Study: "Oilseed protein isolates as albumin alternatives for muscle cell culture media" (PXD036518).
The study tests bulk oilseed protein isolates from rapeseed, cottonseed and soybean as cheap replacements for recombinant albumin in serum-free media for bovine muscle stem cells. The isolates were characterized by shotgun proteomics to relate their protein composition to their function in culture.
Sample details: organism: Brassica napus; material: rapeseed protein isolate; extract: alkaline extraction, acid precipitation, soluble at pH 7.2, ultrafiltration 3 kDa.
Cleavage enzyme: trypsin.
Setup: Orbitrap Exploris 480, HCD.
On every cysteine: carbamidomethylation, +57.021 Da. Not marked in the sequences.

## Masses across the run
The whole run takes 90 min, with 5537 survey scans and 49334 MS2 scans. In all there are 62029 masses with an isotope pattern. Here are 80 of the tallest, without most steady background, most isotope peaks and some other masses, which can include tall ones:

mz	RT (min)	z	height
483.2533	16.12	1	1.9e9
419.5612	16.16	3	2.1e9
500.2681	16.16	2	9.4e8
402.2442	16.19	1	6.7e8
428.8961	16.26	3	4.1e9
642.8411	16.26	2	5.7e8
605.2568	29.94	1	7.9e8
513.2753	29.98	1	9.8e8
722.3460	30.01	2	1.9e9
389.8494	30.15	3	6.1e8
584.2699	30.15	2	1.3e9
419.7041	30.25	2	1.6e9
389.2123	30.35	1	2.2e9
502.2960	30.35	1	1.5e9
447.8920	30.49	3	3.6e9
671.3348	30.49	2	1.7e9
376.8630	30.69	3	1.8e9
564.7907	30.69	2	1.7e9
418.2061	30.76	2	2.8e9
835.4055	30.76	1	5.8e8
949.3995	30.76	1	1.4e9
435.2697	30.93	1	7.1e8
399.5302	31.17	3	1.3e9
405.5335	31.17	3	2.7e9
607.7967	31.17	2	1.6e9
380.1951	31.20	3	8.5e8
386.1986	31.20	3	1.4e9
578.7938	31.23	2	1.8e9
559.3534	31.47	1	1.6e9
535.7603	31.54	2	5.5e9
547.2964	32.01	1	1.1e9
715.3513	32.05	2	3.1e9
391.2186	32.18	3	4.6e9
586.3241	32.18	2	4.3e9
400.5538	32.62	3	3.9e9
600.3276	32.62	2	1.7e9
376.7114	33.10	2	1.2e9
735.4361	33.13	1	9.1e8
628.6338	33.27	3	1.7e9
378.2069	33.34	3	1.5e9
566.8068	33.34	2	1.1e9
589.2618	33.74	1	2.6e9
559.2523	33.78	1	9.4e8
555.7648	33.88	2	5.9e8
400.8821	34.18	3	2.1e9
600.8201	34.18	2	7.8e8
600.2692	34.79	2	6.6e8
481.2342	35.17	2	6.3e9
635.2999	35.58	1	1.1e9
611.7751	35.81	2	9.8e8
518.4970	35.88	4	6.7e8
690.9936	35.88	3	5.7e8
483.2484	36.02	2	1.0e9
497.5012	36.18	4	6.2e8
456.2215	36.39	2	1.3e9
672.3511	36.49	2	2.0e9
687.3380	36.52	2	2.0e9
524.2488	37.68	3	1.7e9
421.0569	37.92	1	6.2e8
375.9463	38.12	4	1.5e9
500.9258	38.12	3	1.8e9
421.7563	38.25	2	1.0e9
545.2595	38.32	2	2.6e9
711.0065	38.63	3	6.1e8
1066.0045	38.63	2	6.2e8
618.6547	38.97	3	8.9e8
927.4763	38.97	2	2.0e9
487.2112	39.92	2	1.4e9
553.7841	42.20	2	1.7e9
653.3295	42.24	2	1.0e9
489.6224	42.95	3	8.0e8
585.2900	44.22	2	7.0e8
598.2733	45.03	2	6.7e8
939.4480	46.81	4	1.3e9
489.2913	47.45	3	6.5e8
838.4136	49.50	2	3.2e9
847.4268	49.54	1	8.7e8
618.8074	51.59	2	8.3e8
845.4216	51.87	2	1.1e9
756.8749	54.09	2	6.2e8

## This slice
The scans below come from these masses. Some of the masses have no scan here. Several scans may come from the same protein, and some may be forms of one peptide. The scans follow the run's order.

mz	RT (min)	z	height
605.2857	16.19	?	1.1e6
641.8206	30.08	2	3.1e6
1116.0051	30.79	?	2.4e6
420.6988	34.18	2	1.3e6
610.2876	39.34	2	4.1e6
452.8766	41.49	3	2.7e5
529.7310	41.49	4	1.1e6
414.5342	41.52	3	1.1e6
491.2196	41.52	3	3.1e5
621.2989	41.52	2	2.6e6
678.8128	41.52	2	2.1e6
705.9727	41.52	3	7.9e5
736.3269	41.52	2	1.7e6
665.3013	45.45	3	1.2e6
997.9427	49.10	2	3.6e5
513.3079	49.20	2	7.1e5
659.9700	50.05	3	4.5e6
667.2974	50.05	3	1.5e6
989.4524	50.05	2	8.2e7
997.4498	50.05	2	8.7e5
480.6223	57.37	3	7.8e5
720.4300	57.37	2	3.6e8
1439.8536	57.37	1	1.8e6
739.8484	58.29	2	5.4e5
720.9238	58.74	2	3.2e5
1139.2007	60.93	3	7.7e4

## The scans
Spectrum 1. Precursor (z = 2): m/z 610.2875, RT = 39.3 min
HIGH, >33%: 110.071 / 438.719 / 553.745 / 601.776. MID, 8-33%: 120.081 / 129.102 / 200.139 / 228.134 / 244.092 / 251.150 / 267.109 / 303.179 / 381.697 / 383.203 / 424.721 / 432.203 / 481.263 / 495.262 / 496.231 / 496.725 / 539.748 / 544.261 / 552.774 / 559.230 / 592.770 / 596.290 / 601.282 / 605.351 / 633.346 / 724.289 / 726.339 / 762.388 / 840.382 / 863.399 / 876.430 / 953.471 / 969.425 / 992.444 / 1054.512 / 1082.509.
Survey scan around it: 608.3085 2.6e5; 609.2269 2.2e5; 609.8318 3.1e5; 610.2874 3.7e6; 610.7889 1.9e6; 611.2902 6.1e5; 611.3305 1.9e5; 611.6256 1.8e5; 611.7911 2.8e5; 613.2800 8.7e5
Assignments: 110.071 H immonium, 251.150 b2, 383.203 y3, 553.745 y9²⁺, 601.282 precursor-H2O²⁺, 601.776 precursor-NH3²⁺, 726.339 y6, 840.382 y7, 969.425 y8
Ranking:
  LHENIDDPE[Dehydrated]R	fair, 75%
  IHENIDDPE[Dehydrated]R	speculative, 5%
Protein: 11S globulin (BnaC08g43570D, A0A078FAN5), if the peptide is right

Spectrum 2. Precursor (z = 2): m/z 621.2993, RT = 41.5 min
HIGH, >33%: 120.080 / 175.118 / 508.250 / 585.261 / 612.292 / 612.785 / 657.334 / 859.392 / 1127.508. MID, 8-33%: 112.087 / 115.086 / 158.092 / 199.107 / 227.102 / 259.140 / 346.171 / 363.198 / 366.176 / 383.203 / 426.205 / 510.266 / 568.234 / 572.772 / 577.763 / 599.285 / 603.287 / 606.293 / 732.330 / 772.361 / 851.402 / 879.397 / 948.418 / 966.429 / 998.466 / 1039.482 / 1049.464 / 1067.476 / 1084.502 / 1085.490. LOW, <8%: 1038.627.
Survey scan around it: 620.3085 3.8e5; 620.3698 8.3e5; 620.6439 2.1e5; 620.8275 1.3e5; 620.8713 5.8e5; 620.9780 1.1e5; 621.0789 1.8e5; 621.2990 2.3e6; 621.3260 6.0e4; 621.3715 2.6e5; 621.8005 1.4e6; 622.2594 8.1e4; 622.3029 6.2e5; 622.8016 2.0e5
Assignments: 112.087 R-NH3 immonium, 120.080 F immonium, 158.092 y1-NH3, 175.118 y1, 199.107 a2, 227.102 b2, 259.140 y2-NH3, 346.171 y3-NH3, 363.198 y3, 366.176 b3-NH3, 383.203 b3, 508.250 y8²⁺, 510.266 y4, 568.234 b5-NH3, 572.772 y9²⁺, 585.261 b5, 612.292 precursor-H2O²⁺, 612.785 precursor-NH3²⁺, 657.334 y5, 732.330 b6, 772.361 y6, 851.402 a7, 859.392 y7, 879.397 b7, 948.418 b8-H2O, 966.429 b8, 998.466 y8-NH3, 1039.482 a9, 1049.464 b9-H2O, 1067.476 b9, 1127.508 y9-NH3
Ranking:
  PERSDFFSTR	firm, 99%
Protein: 11S globulin (BnaC08g43570D, A0A078FAN5)

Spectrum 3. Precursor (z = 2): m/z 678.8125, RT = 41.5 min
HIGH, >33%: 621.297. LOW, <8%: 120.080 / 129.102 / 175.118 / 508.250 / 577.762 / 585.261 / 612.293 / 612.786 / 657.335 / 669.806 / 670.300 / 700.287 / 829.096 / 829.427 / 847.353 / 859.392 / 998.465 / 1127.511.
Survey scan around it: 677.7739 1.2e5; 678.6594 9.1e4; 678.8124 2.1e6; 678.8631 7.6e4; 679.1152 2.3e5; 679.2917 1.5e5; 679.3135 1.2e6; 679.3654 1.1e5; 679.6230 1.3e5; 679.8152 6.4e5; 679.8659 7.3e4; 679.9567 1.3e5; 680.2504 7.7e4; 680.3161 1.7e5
Against scan 2, the neutral mass is about 115.03 Da heavier. The two peak together, so the shorter may have broken off the longer in the ion source. Shared peaks include that scan's y1, y5, y7 and y8²⁺. Moved by the same mass: scan 2's b5 to 700.287 (b6 here), b6 to 847.353 (b7 here).
Assignments: 120.080 F immonium, 175.118 y1, 508.250 y8²⁺, 585.261 b5, 612.293 y10-H2O²⁺, 612.786 y10-NH3²⁺, 621.297 y10²⁺, 657.335 y5, 669.806 precursor-H2O²⁺, 670.300 precursor-NH3²⁺, 700.287 b6, 847.353 b7, 859.392 y7, 998.465 y8-NH3, 1127.511 y9-NH3
Ranking:
  DPERSDFFSTR	firm, 99%
Protein: 11S globulin (BnaC08g43570D, A0A078FAN5)

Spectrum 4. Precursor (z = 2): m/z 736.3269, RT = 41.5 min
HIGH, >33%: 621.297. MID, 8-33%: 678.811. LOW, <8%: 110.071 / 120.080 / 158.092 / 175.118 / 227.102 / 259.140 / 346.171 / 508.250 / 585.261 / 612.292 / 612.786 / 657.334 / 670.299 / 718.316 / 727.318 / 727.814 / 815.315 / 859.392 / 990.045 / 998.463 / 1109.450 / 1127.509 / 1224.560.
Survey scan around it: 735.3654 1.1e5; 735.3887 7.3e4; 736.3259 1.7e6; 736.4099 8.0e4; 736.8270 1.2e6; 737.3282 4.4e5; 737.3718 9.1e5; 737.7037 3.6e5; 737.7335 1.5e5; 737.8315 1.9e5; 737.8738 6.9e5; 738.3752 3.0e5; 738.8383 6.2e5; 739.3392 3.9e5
Against scan 3, this peptide measures about 115.03 Da heavier. The two peak together, so the shorter may have broken off the longer in the ion source. Recurring here: scan 3's y1, y5, y7, y8²⁺ and y10²⁺. Moved by the same mass: that scan's b6 to 815.315 (b7 here).
Assignments: 120.080 F immonium, 158.092 y1-NH3, 175.118 y1, 227.102 internal PE, 259.140 y2-NH3, 346.171 y3-NH3, 508.250 y8²⁺, 585.261 internal PERSD, 612.292 y10-H2O²⁺, 612.786 y10-NH3²⁺, 621.297 y10²⁺, 657.334 y5, 670.299 y11-NH3²⁺, 678.811 y11²⁺, 727.318 precursor-H2O²⁺, 727.814 precursor-NH3²⁺, 815.315 b7, 859.392 y7, 998.463 y8-NH3, 1109.450 b9, 1127.509 y9-NH3, 1224.560 y10-NH3
Ranking:
  DDPERSDFFSTR	firm, 99%
Protein: 11S globulin (BnaC08g43570D, A0A078FAN5)

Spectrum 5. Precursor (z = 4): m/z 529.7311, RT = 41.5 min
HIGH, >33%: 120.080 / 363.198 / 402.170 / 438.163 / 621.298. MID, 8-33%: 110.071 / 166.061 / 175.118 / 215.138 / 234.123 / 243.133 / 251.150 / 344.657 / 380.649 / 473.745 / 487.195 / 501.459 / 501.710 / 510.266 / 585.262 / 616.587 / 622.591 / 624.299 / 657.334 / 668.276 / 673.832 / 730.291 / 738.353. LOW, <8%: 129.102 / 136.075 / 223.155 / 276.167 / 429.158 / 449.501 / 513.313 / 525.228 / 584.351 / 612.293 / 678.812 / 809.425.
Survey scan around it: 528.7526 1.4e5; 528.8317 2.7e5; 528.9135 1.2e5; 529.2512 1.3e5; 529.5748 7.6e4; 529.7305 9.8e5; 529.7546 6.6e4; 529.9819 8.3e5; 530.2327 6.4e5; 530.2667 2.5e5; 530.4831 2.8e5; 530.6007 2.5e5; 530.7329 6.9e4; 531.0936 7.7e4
Compared with scan 4, the neutral mass is about 644.26 Da heavier. Recurring here: scan 4's y1, y5, y10²⁺ and y11²⁺.
Assignments: 110.071 H immonium, 120.080 F immonium, 175.118 y1, 223.155 a2, 251.150 b2, 276.167 y2, 363.198 y3, 380.649 b6²⁺, 429.158 b7-H2O²⁺, 438.163 b7²⁺, 487.195 b12³⁺, 501.459 y16⁴⁺, 501.710 y16⁴⁺ M+1, 510.266 y4, 525.228 precursor-H2O⁴⁺, 585.262 internal PERSD, 612.293 y10-H2O²⁺, 621.298 y10²⁺, 622.591 y15³⁺, 657.334 y5, 668.276 y16³⁺, 678.812 y11²⁺, 730.291 b12²⁺
Ranking:
  LHENIDDPERSDFFSTR with a calcium ion in place of two protons (+37.947 Da) (unlocalised)	good, 85%
  IHENIDDPERSDFFSTR with a calcium ion in place of two protons (+37.947 Da); the site is not settled	speculative, 5%
Protein: 11S globulin (BnaC08g43570D, A0A078FAN5)

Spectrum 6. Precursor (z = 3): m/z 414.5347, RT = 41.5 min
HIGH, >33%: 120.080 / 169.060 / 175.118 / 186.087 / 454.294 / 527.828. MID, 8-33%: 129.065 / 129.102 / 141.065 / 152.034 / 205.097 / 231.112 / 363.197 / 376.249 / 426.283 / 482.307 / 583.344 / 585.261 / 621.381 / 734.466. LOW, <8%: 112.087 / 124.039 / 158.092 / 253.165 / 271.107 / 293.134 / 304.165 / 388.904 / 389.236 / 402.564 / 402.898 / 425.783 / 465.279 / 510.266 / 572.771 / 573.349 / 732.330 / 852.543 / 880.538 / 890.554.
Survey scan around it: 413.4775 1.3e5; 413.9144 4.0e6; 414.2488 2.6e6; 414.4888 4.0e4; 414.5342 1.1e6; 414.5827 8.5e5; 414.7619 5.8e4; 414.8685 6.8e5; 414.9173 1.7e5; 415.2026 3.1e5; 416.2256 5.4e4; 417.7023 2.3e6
The same neutral mass as scan 2, in a different charge state and at about the same time. Recurring here: scan 2's b5, b6, y1, y3, y4 and y9²⁺.
Assignments: 112.087 R-NH3 immonium, 120.080 F immonium, 158.092 y1-NH3, 175.118 y1, 293.134 b5²⁺, 363.197 y3, 510.266 y4, 572.771 y9²⁺, 585.261 b5, 732.330 b6
Ranking:
  PERSDFFSTR	firm, 99%
Protein: 11S globulin (BnaC08g43570D, A0A078FAN5)

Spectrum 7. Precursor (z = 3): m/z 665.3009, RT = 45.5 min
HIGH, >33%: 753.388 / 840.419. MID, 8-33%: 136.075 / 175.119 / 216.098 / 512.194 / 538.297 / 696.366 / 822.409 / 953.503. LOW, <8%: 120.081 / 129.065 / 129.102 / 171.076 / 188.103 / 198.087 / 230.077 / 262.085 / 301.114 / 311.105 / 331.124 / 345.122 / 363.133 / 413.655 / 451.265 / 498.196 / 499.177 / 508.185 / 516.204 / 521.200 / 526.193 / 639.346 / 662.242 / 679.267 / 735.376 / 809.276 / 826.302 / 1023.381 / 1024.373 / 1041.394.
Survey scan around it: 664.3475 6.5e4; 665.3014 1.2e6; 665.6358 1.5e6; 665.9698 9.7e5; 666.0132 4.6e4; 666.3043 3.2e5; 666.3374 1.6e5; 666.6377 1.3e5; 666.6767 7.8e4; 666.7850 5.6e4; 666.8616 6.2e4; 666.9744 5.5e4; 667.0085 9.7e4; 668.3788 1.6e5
Assignments: 136.075 Y immonium, 175.119 y1, 188.103 a2, 198.087 b2-H2O, 216.098 b2, 230.077 internal ND, 262.085 internal M[Oxidation]N, 301.114 internal DNA, 311.105 internal YM[Oxidation], 331.124 b3, 345.122 internal M[Oxidation]NT-H2O, 363.133 internal M[Oxidation]NT, 451.265 y3, 498.196 b5-H2O, 499.177 b5-NH3, 516.204 b5, 526.193 internal YM[Oxidation]NT, 538.297 y4, 639.346 y5, 662.242 b6-NH3, 679.267 b6, 696.366 y6, 735.376 y7-H2O, 753.388 y7, 809.276 b7-NH3, 822.409 y8-H2O, 826.302 b7, 840.419 y8, 953.503 y9, 1023.381 b9-H2O, 1024.373 b9-NH3, 1041.394 b9
Ranking:
  TNDNAYM[Oxidation]NTLSGGTSYLR	firm, 99%
Protein: 11S globulin (BnaC08g43570D, A0A078FAN5)

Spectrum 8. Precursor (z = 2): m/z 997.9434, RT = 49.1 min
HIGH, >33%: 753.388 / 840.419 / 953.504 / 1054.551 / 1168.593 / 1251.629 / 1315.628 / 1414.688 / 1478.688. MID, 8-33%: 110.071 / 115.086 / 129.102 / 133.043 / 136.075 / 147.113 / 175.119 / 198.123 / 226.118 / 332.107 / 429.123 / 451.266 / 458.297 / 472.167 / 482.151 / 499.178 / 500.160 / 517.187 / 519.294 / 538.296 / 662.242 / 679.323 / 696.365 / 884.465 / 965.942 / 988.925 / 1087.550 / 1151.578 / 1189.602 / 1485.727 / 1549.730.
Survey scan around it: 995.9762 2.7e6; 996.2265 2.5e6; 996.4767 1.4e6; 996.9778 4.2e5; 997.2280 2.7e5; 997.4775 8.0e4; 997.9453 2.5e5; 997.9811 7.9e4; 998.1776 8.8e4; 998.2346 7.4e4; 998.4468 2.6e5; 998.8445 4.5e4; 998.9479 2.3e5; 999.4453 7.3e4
Compared with scan 7, this peptide measures about 0.99 Da heavier. The peaks in common include that scan's y1, y3, y4, y6, y7, y8 and y9. Moved by the same mass: that scan's b3 to 332.107, b5 to 517.187.
Assignments: 136.075 Y immonium, 175.119 y1, 332.107 b3, 429.123 b4-NH3, 451.266 y3, 499.178 b5-H2O, 500.160 b5-NH3, 517.187 b5, 538.296 y4, 662.242 b6-H2O, 696.365 y6, 753.388 y7, 840.419 y8, 953.504 y9, 965.942 precursor-CH4SO²⁺, 988.925 precursor-H2O²⁺, 1054.551 y10, 1168.593 y11, 1251.629 y12-CH4SO, 1315.628 y12, 1414.688 y13-CH4SO, 1478.688 y13, 1485.727 y14-CH4SO, 1549.730 y14
Ranking:
  TN[Deamidated]DNAYM[Oxidation]NTLSGGTSYLR	firm, 98%
Protein: 11S globulin (BnaC08g43570D, A0A078FAN5)

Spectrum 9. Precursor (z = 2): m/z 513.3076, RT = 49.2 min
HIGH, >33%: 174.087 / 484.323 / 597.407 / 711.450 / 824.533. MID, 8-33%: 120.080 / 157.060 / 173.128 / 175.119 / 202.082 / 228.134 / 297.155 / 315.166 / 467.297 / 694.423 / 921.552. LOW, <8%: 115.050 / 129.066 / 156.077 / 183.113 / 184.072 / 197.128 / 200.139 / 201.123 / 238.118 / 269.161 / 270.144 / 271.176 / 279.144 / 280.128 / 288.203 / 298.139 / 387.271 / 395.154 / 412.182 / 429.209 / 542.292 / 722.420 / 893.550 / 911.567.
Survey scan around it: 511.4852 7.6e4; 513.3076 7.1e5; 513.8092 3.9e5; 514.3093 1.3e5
Assignments: 173.128 internal SL-CO, 174.087 a2, 175.119 y1, 183.113 internal SL-H2O, 184.072 b2-H2O, 197.128 internal PV, 200.139 internal LN-CO, 201.123 internal SL, 202.082 b2, 228.134 internal LN, 271.176 y2-NH3, 288.203 y2, 297.155 b3-H2O, 298.139 b3-NH3, 315.166 b3, 387.271 y3, 412.182 b4-NH3, 429.209 b4, 467.297 y4-NH3, 484.323 y4, 542.292 b5, 597.407 y5, 694.423 y6-NH3, 711.450 y6, 824.533 y7, 893.550 y8-H2O, 911.567 y8
Ranking:
  NSLNLPVLR	firm, 99%
Protein: 11S globulin (BnaC08g43570D, A0A078FAN5)

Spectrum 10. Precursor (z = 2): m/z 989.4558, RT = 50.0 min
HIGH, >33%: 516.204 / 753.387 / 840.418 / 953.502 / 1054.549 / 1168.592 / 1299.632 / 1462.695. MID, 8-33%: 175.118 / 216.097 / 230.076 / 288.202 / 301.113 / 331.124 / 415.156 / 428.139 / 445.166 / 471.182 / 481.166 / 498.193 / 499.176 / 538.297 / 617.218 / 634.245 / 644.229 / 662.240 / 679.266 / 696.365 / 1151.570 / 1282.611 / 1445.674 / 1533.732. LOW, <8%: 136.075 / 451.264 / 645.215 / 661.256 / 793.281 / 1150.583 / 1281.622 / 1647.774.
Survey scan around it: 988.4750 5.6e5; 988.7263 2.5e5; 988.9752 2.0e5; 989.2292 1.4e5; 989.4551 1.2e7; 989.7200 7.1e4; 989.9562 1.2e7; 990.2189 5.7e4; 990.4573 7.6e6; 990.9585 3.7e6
Compared with scan 7, this peptide measures about 15.98 Da lighter. The peaks in common include scan 7's b6, y1, y3, y4, y6, y7, y8 and y9.
Assignments: 136.075 Y immonium, 175.118 y1, 216.097 b2, 230.076 internal ND, 288.202 y2, 301.113 internal DNA, 331.124 b3, 415.156 internal NDNA, 428.139 b4-NH3, 445.166 b4, 451.264 y3, 498.193 b5-H2O, 499.176 b5-NH3, 516.204 b5, 538.297 y4, 661.256 b6-H2O, 662.240 b6-NH3, 679.266 b6, 696.365 y6, 753.387 y7, 793.281 b7-NH3, 840.418 y8, 953.502 y9, 1054.549 y10, 1150.583 y11-H2O, 1151.570 y11-NH3, 1168.592 y11, 1281.622 y12-H2O, 1282.611 y12-NH3, 1299.632 y12, 1445.674 y13-NH3, 1462.695 y13, 1533.732 y14, 1647.774 y15
Ranking:
  TNDNAYMNTLSGGTSYLR	firm, 99%
Protein: 11S globulin (BnaC08g43570D, A0A078FAN5)

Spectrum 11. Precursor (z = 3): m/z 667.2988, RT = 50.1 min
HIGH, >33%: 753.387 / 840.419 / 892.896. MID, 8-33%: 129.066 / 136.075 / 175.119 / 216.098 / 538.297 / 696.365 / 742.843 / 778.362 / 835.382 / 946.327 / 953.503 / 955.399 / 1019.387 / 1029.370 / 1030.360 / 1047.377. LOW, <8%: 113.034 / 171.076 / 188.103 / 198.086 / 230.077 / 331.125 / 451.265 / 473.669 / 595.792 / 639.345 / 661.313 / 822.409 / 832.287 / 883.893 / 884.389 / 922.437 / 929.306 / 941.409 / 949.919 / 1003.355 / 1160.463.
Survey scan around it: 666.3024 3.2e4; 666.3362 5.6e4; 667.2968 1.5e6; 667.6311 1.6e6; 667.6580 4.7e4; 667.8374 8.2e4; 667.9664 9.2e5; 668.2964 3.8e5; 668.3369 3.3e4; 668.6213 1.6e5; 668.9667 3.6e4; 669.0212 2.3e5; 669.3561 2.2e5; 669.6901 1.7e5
Assignments: no assignments
Ranking: no confident match

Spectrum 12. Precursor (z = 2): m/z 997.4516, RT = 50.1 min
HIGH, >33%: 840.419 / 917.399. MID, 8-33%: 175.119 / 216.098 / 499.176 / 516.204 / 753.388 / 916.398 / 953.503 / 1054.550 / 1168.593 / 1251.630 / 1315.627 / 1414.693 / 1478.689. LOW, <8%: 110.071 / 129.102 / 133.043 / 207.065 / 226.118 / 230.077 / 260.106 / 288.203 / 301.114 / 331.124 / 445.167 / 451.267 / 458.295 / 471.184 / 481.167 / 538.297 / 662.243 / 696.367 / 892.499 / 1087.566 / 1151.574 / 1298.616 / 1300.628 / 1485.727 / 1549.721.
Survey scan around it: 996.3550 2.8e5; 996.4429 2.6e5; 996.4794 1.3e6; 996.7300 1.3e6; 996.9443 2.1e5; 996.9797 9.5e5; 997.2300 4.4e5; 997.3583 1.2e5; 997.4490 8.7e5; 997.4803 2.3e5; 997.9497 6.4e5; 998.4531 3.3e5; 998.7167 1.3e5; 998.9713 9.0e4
Same neutral mass as scan 7, at another charge, but 5 min later. Recurring here: scan 7's b5, y1, y3, y4, y6, y7, y8 and y9.
Assignments: 175.119 y1, 216.098 b2, 230.077 internal ND, 288.203 y2, 301.114 internal DNA, 331.124 b3, 445.167 b4, 451.267 y3, 499.176 b5-NH3, 516.204 b5, 538.297 y4, 662.243 b6-NH3, 696.367 y6, 753.388 y7, 840.419 y8, 953.503 y9, 1054.550 y10, 1151.574 y11-NH3, 1168.593 y11, 1251.630 y12-CH4SO, 1315.627 y12, 1414.693 y13-CH4SO, 1478.689 y13, 1485.727 y14-CH4SO, 1549.721 y14
Ranking:
  TNDNAYM[Oxidation]NTLSGGTSYLR	firm, 99%
Protein: 11S globulin (BnaC08g43570D, A0A078FAN5)

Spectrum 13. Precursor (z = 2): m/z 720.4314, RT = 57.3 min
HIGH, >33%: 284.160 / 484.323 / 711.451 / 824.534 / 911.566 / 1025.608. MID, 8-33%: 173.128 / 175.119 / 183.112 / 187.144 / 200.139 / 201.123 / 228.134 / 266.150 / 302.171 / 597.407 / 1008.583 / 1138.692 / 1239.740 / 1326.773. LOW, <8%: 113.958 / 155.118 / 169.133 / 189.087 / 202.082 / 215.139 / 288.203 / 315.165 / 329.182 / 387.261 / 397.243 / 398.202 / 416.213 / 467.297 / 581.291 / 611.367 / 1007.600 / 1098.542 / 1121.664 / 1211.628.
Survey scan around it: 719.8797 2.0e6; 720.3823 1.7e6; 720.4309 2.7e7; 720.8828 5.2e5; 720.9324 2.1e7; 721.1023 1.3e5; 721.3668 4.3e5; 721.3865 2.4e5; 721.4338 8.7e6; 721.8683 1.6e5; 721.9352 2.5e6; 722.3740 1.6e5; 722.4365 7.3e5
Compared with scan 9, the neutral mass is about 414.25 Da heavier. The peaks in common include scan 9's y1, y2, y4, y5, y6, y7 and y8.
Assignments: 173.128 a2, 175.119 y1, 183.112 b2-H2O, 187.144 internal TL-CO, 189.087 internal ST, 200.139 internal LN-CO, 201.123 b2, 202.082 internal NS, 215.139 internal TL, 228.134 internal LN, 284.160 b3-H2O, 288.203 y2, 302.171 b3, 315.165 internal LNS, 329.182 internal TLN, 397.243 b4-H2O, 416.213 internal STLN, 467.297 y4-NH3, 484.323 y4, 597.407 y5, 611.367 y11-H2O²⁺, 711.451 y6, 824.534 y7, 911.566 y8, 1007.600 y9-H2O, 1008.583 y9-NH3, 1025.608 y9, 1121.664 y10-NH3, 1138.692 y10, 1239.740 y11, 1326.773 y12
Ranking:
  ISTLNSLNLPVLR	firm, 99%
Protein: 11S globulin (BnaC08g43570D, A0A078FAN5)

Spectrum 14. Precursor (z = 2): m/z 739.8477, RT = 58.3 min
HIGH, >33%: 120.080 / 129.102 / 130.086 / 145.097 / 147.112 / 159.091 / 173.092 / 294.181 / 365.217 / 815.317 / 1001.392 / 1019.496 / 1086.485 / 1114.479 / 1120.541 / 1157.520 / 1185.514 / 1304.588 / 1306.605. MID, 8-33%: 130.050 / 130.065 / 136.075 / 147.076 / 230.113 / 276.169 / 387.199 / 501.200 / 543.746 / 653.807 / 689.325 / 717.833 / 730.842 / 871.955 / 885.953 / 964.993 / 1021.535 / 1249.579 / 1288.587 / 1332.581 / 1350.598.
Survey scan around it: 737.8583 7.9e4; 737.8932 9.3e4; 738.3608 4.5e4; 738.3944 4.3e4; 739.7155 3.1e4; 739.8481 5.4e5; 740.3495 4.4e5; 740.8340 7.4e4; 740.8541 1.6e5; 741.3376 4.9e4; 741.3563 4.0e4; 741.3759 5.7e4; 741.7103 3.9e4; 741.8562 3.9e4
Assignments: 120.080 F immonium, 129.102 y1-H2O, 130.086 y1-NH3, 145.097 a2, 147.112 y1, 159.091 W immonium, 173.092 b2, 230.113 b3, 276.169 y2-H2O, 294.181 y2, 365.217 y3, 653.807 y11²⁺, 689.325 y12²⁺, 730.842 precursor-H2O²⁺, 815.317 b8, 1001.392 b9, 1019.496 y8, 1086.485 a10, 1114.479 b10, 1120.541 y9, 1157.520 a11, 1185.514 b11, 1249.579 y10, 1288.587 y11-H2O, 1304.588 a12, 1306.605 y11, 1332.581 b12
Ranking:
  TAGETGFEWIAFK with a sodium ion in place of a proton (+21.982 Da) (unlocalised)	good, 90%
Protein: 11S globulin (BnaC08g43570D, A0A078FAN5)

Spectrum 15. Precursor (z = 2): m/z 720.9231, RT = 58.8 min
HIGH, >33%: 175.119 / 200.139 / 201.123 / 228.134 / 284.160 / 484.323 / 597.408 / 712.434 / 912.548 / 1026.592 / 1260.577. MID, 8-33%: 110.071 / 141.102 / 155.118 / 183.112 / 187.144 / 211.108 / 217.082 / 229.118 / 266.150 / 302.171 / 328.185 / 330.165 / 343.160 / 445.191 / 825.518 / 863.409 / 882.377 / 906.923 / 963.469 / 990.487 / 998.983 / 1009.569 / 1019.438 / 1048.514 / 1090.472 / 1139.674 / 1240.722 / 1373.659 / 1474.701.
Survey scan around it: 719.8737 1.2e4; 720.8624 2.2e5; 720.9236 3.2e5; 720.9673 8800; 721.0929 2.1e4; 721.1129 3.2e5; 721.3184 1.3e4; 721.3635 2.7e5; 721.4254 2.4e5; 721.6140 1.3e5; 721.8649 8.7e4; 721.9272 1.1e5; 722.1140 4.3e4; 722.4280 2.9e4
Relative to scan 13, this peptide measures about 0.98 Da heavier. Recurring here: that scan's b2, b3, y1, y4 and y5. Shifted by that mass: scan 13's y6 to 712.434, y7 to 825.518, y8 to 912.548, y9 to 1026.592, y10 to 1139.674.
Assignments: 175.119 y1, 183.112 b2-H2O, 200.139 internal LN-CO, 201.123 b2, 228.134 internal LN, 229.118 internal LN[Deamidated], 284.160 b3-H2O, 302.171 b3, 484.323 y4, 597.408 y5, 712.434 y6, 825.518 y7, 912.548 y8, 1009.569 y9-NH3, 1026.592 y9, 1139.674 y10, 1240.722 y11
Ranking:
  ISTLNSLN[Deamidated]LPVLR	firm, 99%
Protein: 11S globulin (BnaC08g43570D, A0A078FAN5)

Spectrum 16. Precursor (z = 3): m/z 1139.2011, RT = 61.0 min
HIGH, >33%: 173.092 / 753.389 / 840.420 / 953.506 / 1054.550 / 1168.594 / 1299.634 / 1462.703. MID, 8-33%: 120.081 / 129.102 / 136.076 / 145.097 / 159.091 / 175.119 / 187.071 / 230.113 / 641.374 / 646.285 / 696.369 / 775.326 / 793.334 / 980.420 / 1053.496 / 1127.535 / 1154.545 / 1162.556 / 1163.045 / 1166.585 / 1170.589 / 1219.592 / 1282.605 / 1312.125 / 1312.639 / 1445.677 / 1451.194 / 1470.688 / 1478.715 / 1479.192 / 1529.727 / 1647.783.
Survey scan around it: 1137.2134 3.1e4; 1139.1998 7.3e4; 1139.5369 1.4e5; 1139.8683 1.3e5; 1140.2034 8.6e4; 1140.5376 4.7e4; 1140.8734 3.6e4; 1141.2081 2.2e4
Relative to scan 10, the neutral mass is about 1437.68 Da heavier. The peaks in common include scan 10's y7, y8, y9, y10, y11, y12, y13 and y15.
Assignments: 120.081 F immonium, 136.076 Y immonium, 145.097 a2, 159.091 W immonium, 173.092 b2, 175.119 y1, 187.071 internal GE, 230.113 b3, 646.285 b7-H2O, 696.369 y6, 753.389 y7, 775.326 b8-H2O, 793.334 b8, 840.420 y8, 953.506 y9, 1053.496 y19²⁺, 1054.550 y10, 1162.556 y21²⁺, 1168.594 y11, 1282.605 y12-NH3, 1299.634 y12, 1312.125 y23²⁺, 1445.677 y13-NH3, 1462.703 y13, 1478.715 y26²⁺, 1647.783 y15
Ranking:
  TAGETGFEWIAFKTNDNAYMNTLSGGTSYLR	firm, 99%
Protein: 11S globulin (BnaC08g43570D, A0A078FAN5)

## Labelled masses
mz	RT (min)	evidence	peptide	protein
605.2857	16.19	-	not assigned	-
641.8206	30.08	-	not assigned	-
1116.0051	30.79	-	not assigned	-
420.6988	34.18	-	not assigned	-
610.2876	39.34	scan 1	LHENIDDPE[Dehydrated]R (uncertain)	11S globulin (A0A078FAN5), if the peptide is right
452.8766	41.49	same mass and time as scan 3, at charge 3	DPERSDFFSTR	11S globulin (A0A078FAN5)
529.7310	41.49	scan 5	LHENIDDPERSDFFSTR + a calcium ion in place of two protons (+37.947 Da) (site open)	11S globulin (A0A078FAN5)
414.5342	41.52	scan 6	PERSDFFSTR	11S globulin (A0A078FAN5)
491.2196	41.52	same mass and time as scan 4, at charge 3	DDPERSDFFSTR	11S globulin (A0A078FAN5)
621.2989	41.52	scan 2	PERSDFFSTR	11S globulin (A0A078FAN5)
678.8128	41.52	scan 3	DPERSDFFSTR	11S globulin (A0A078FAN5)
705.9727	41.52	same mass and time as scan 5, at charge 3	LHENIDDPERSDFFSTR with a calcium ion in place of two protons (+37.947 Da) (unlocalised)	11S globulin (A0A078FAN5)
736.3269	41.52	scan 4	DDPERSDFFSTR	11S globulin (A0A078FAN5)
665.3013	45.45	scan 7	TNDNAYM[Oxidation]NTLSGGTSYLR	11S globulin (A0A078FAN5)
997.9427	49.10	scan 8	TN[Deamidated]DNAYM[Oxidation]NTLSGGTSYLR	11S globulin (A0A078FAN5)
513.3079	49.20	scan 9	NSLNLPVLR	11S globulin (A0A078FAN5)
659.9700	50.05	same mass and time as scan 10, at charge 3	TNDNAYMNTLSGGTSYLR	11S globulin (A0A078FAN5)
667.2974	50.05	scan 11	not assigned	-
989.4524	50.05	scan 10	TNDNAYMNTLSGGTSYLR	11S globulin (A0A078FAN5)
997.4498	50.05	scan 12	TNDNAYM[Oxidation]NTLSGGTSYLR	11S globulin (A0A078FAN5)
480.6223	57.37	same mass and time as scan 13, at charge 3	ISTLNSLNLPVLR	11S globulin (A0A078FAN5)
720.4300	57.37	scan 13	ISTLNSLNLPVLR	11S globulin (A0A078FAN5)
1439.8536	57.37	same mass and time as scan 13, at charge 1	ISTLNSLNLPVLR	11S globulin (A0A078FAN5)
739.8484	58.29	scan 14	TAGETGFEWIAFK with a sodium ion in place of a proton (+21.982 Da) (unlocalised)	11S globulin (A0A078FAN5)
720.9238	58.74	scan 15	ISTLNSLN[Deamidated]LPVLR	11S globulin (A0A078FAN5)
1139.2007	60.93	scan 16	TAGETGFEWIAFKTNDNAYMNTLSGGTSYLR	11S globulin (A0A078FAN5)

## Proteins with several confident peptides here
- Scans 2, 3, 4, 5, 6, 7, 8, 9, 10, 12, 13, 14, 15 and 16: 9 peptides of 11S globulin (BnaC08g43570D, A0A078FAN5). These scans cover residues 278-294, 298-310 and 380-410 of its 446 residues. Scan 1 may belong here too.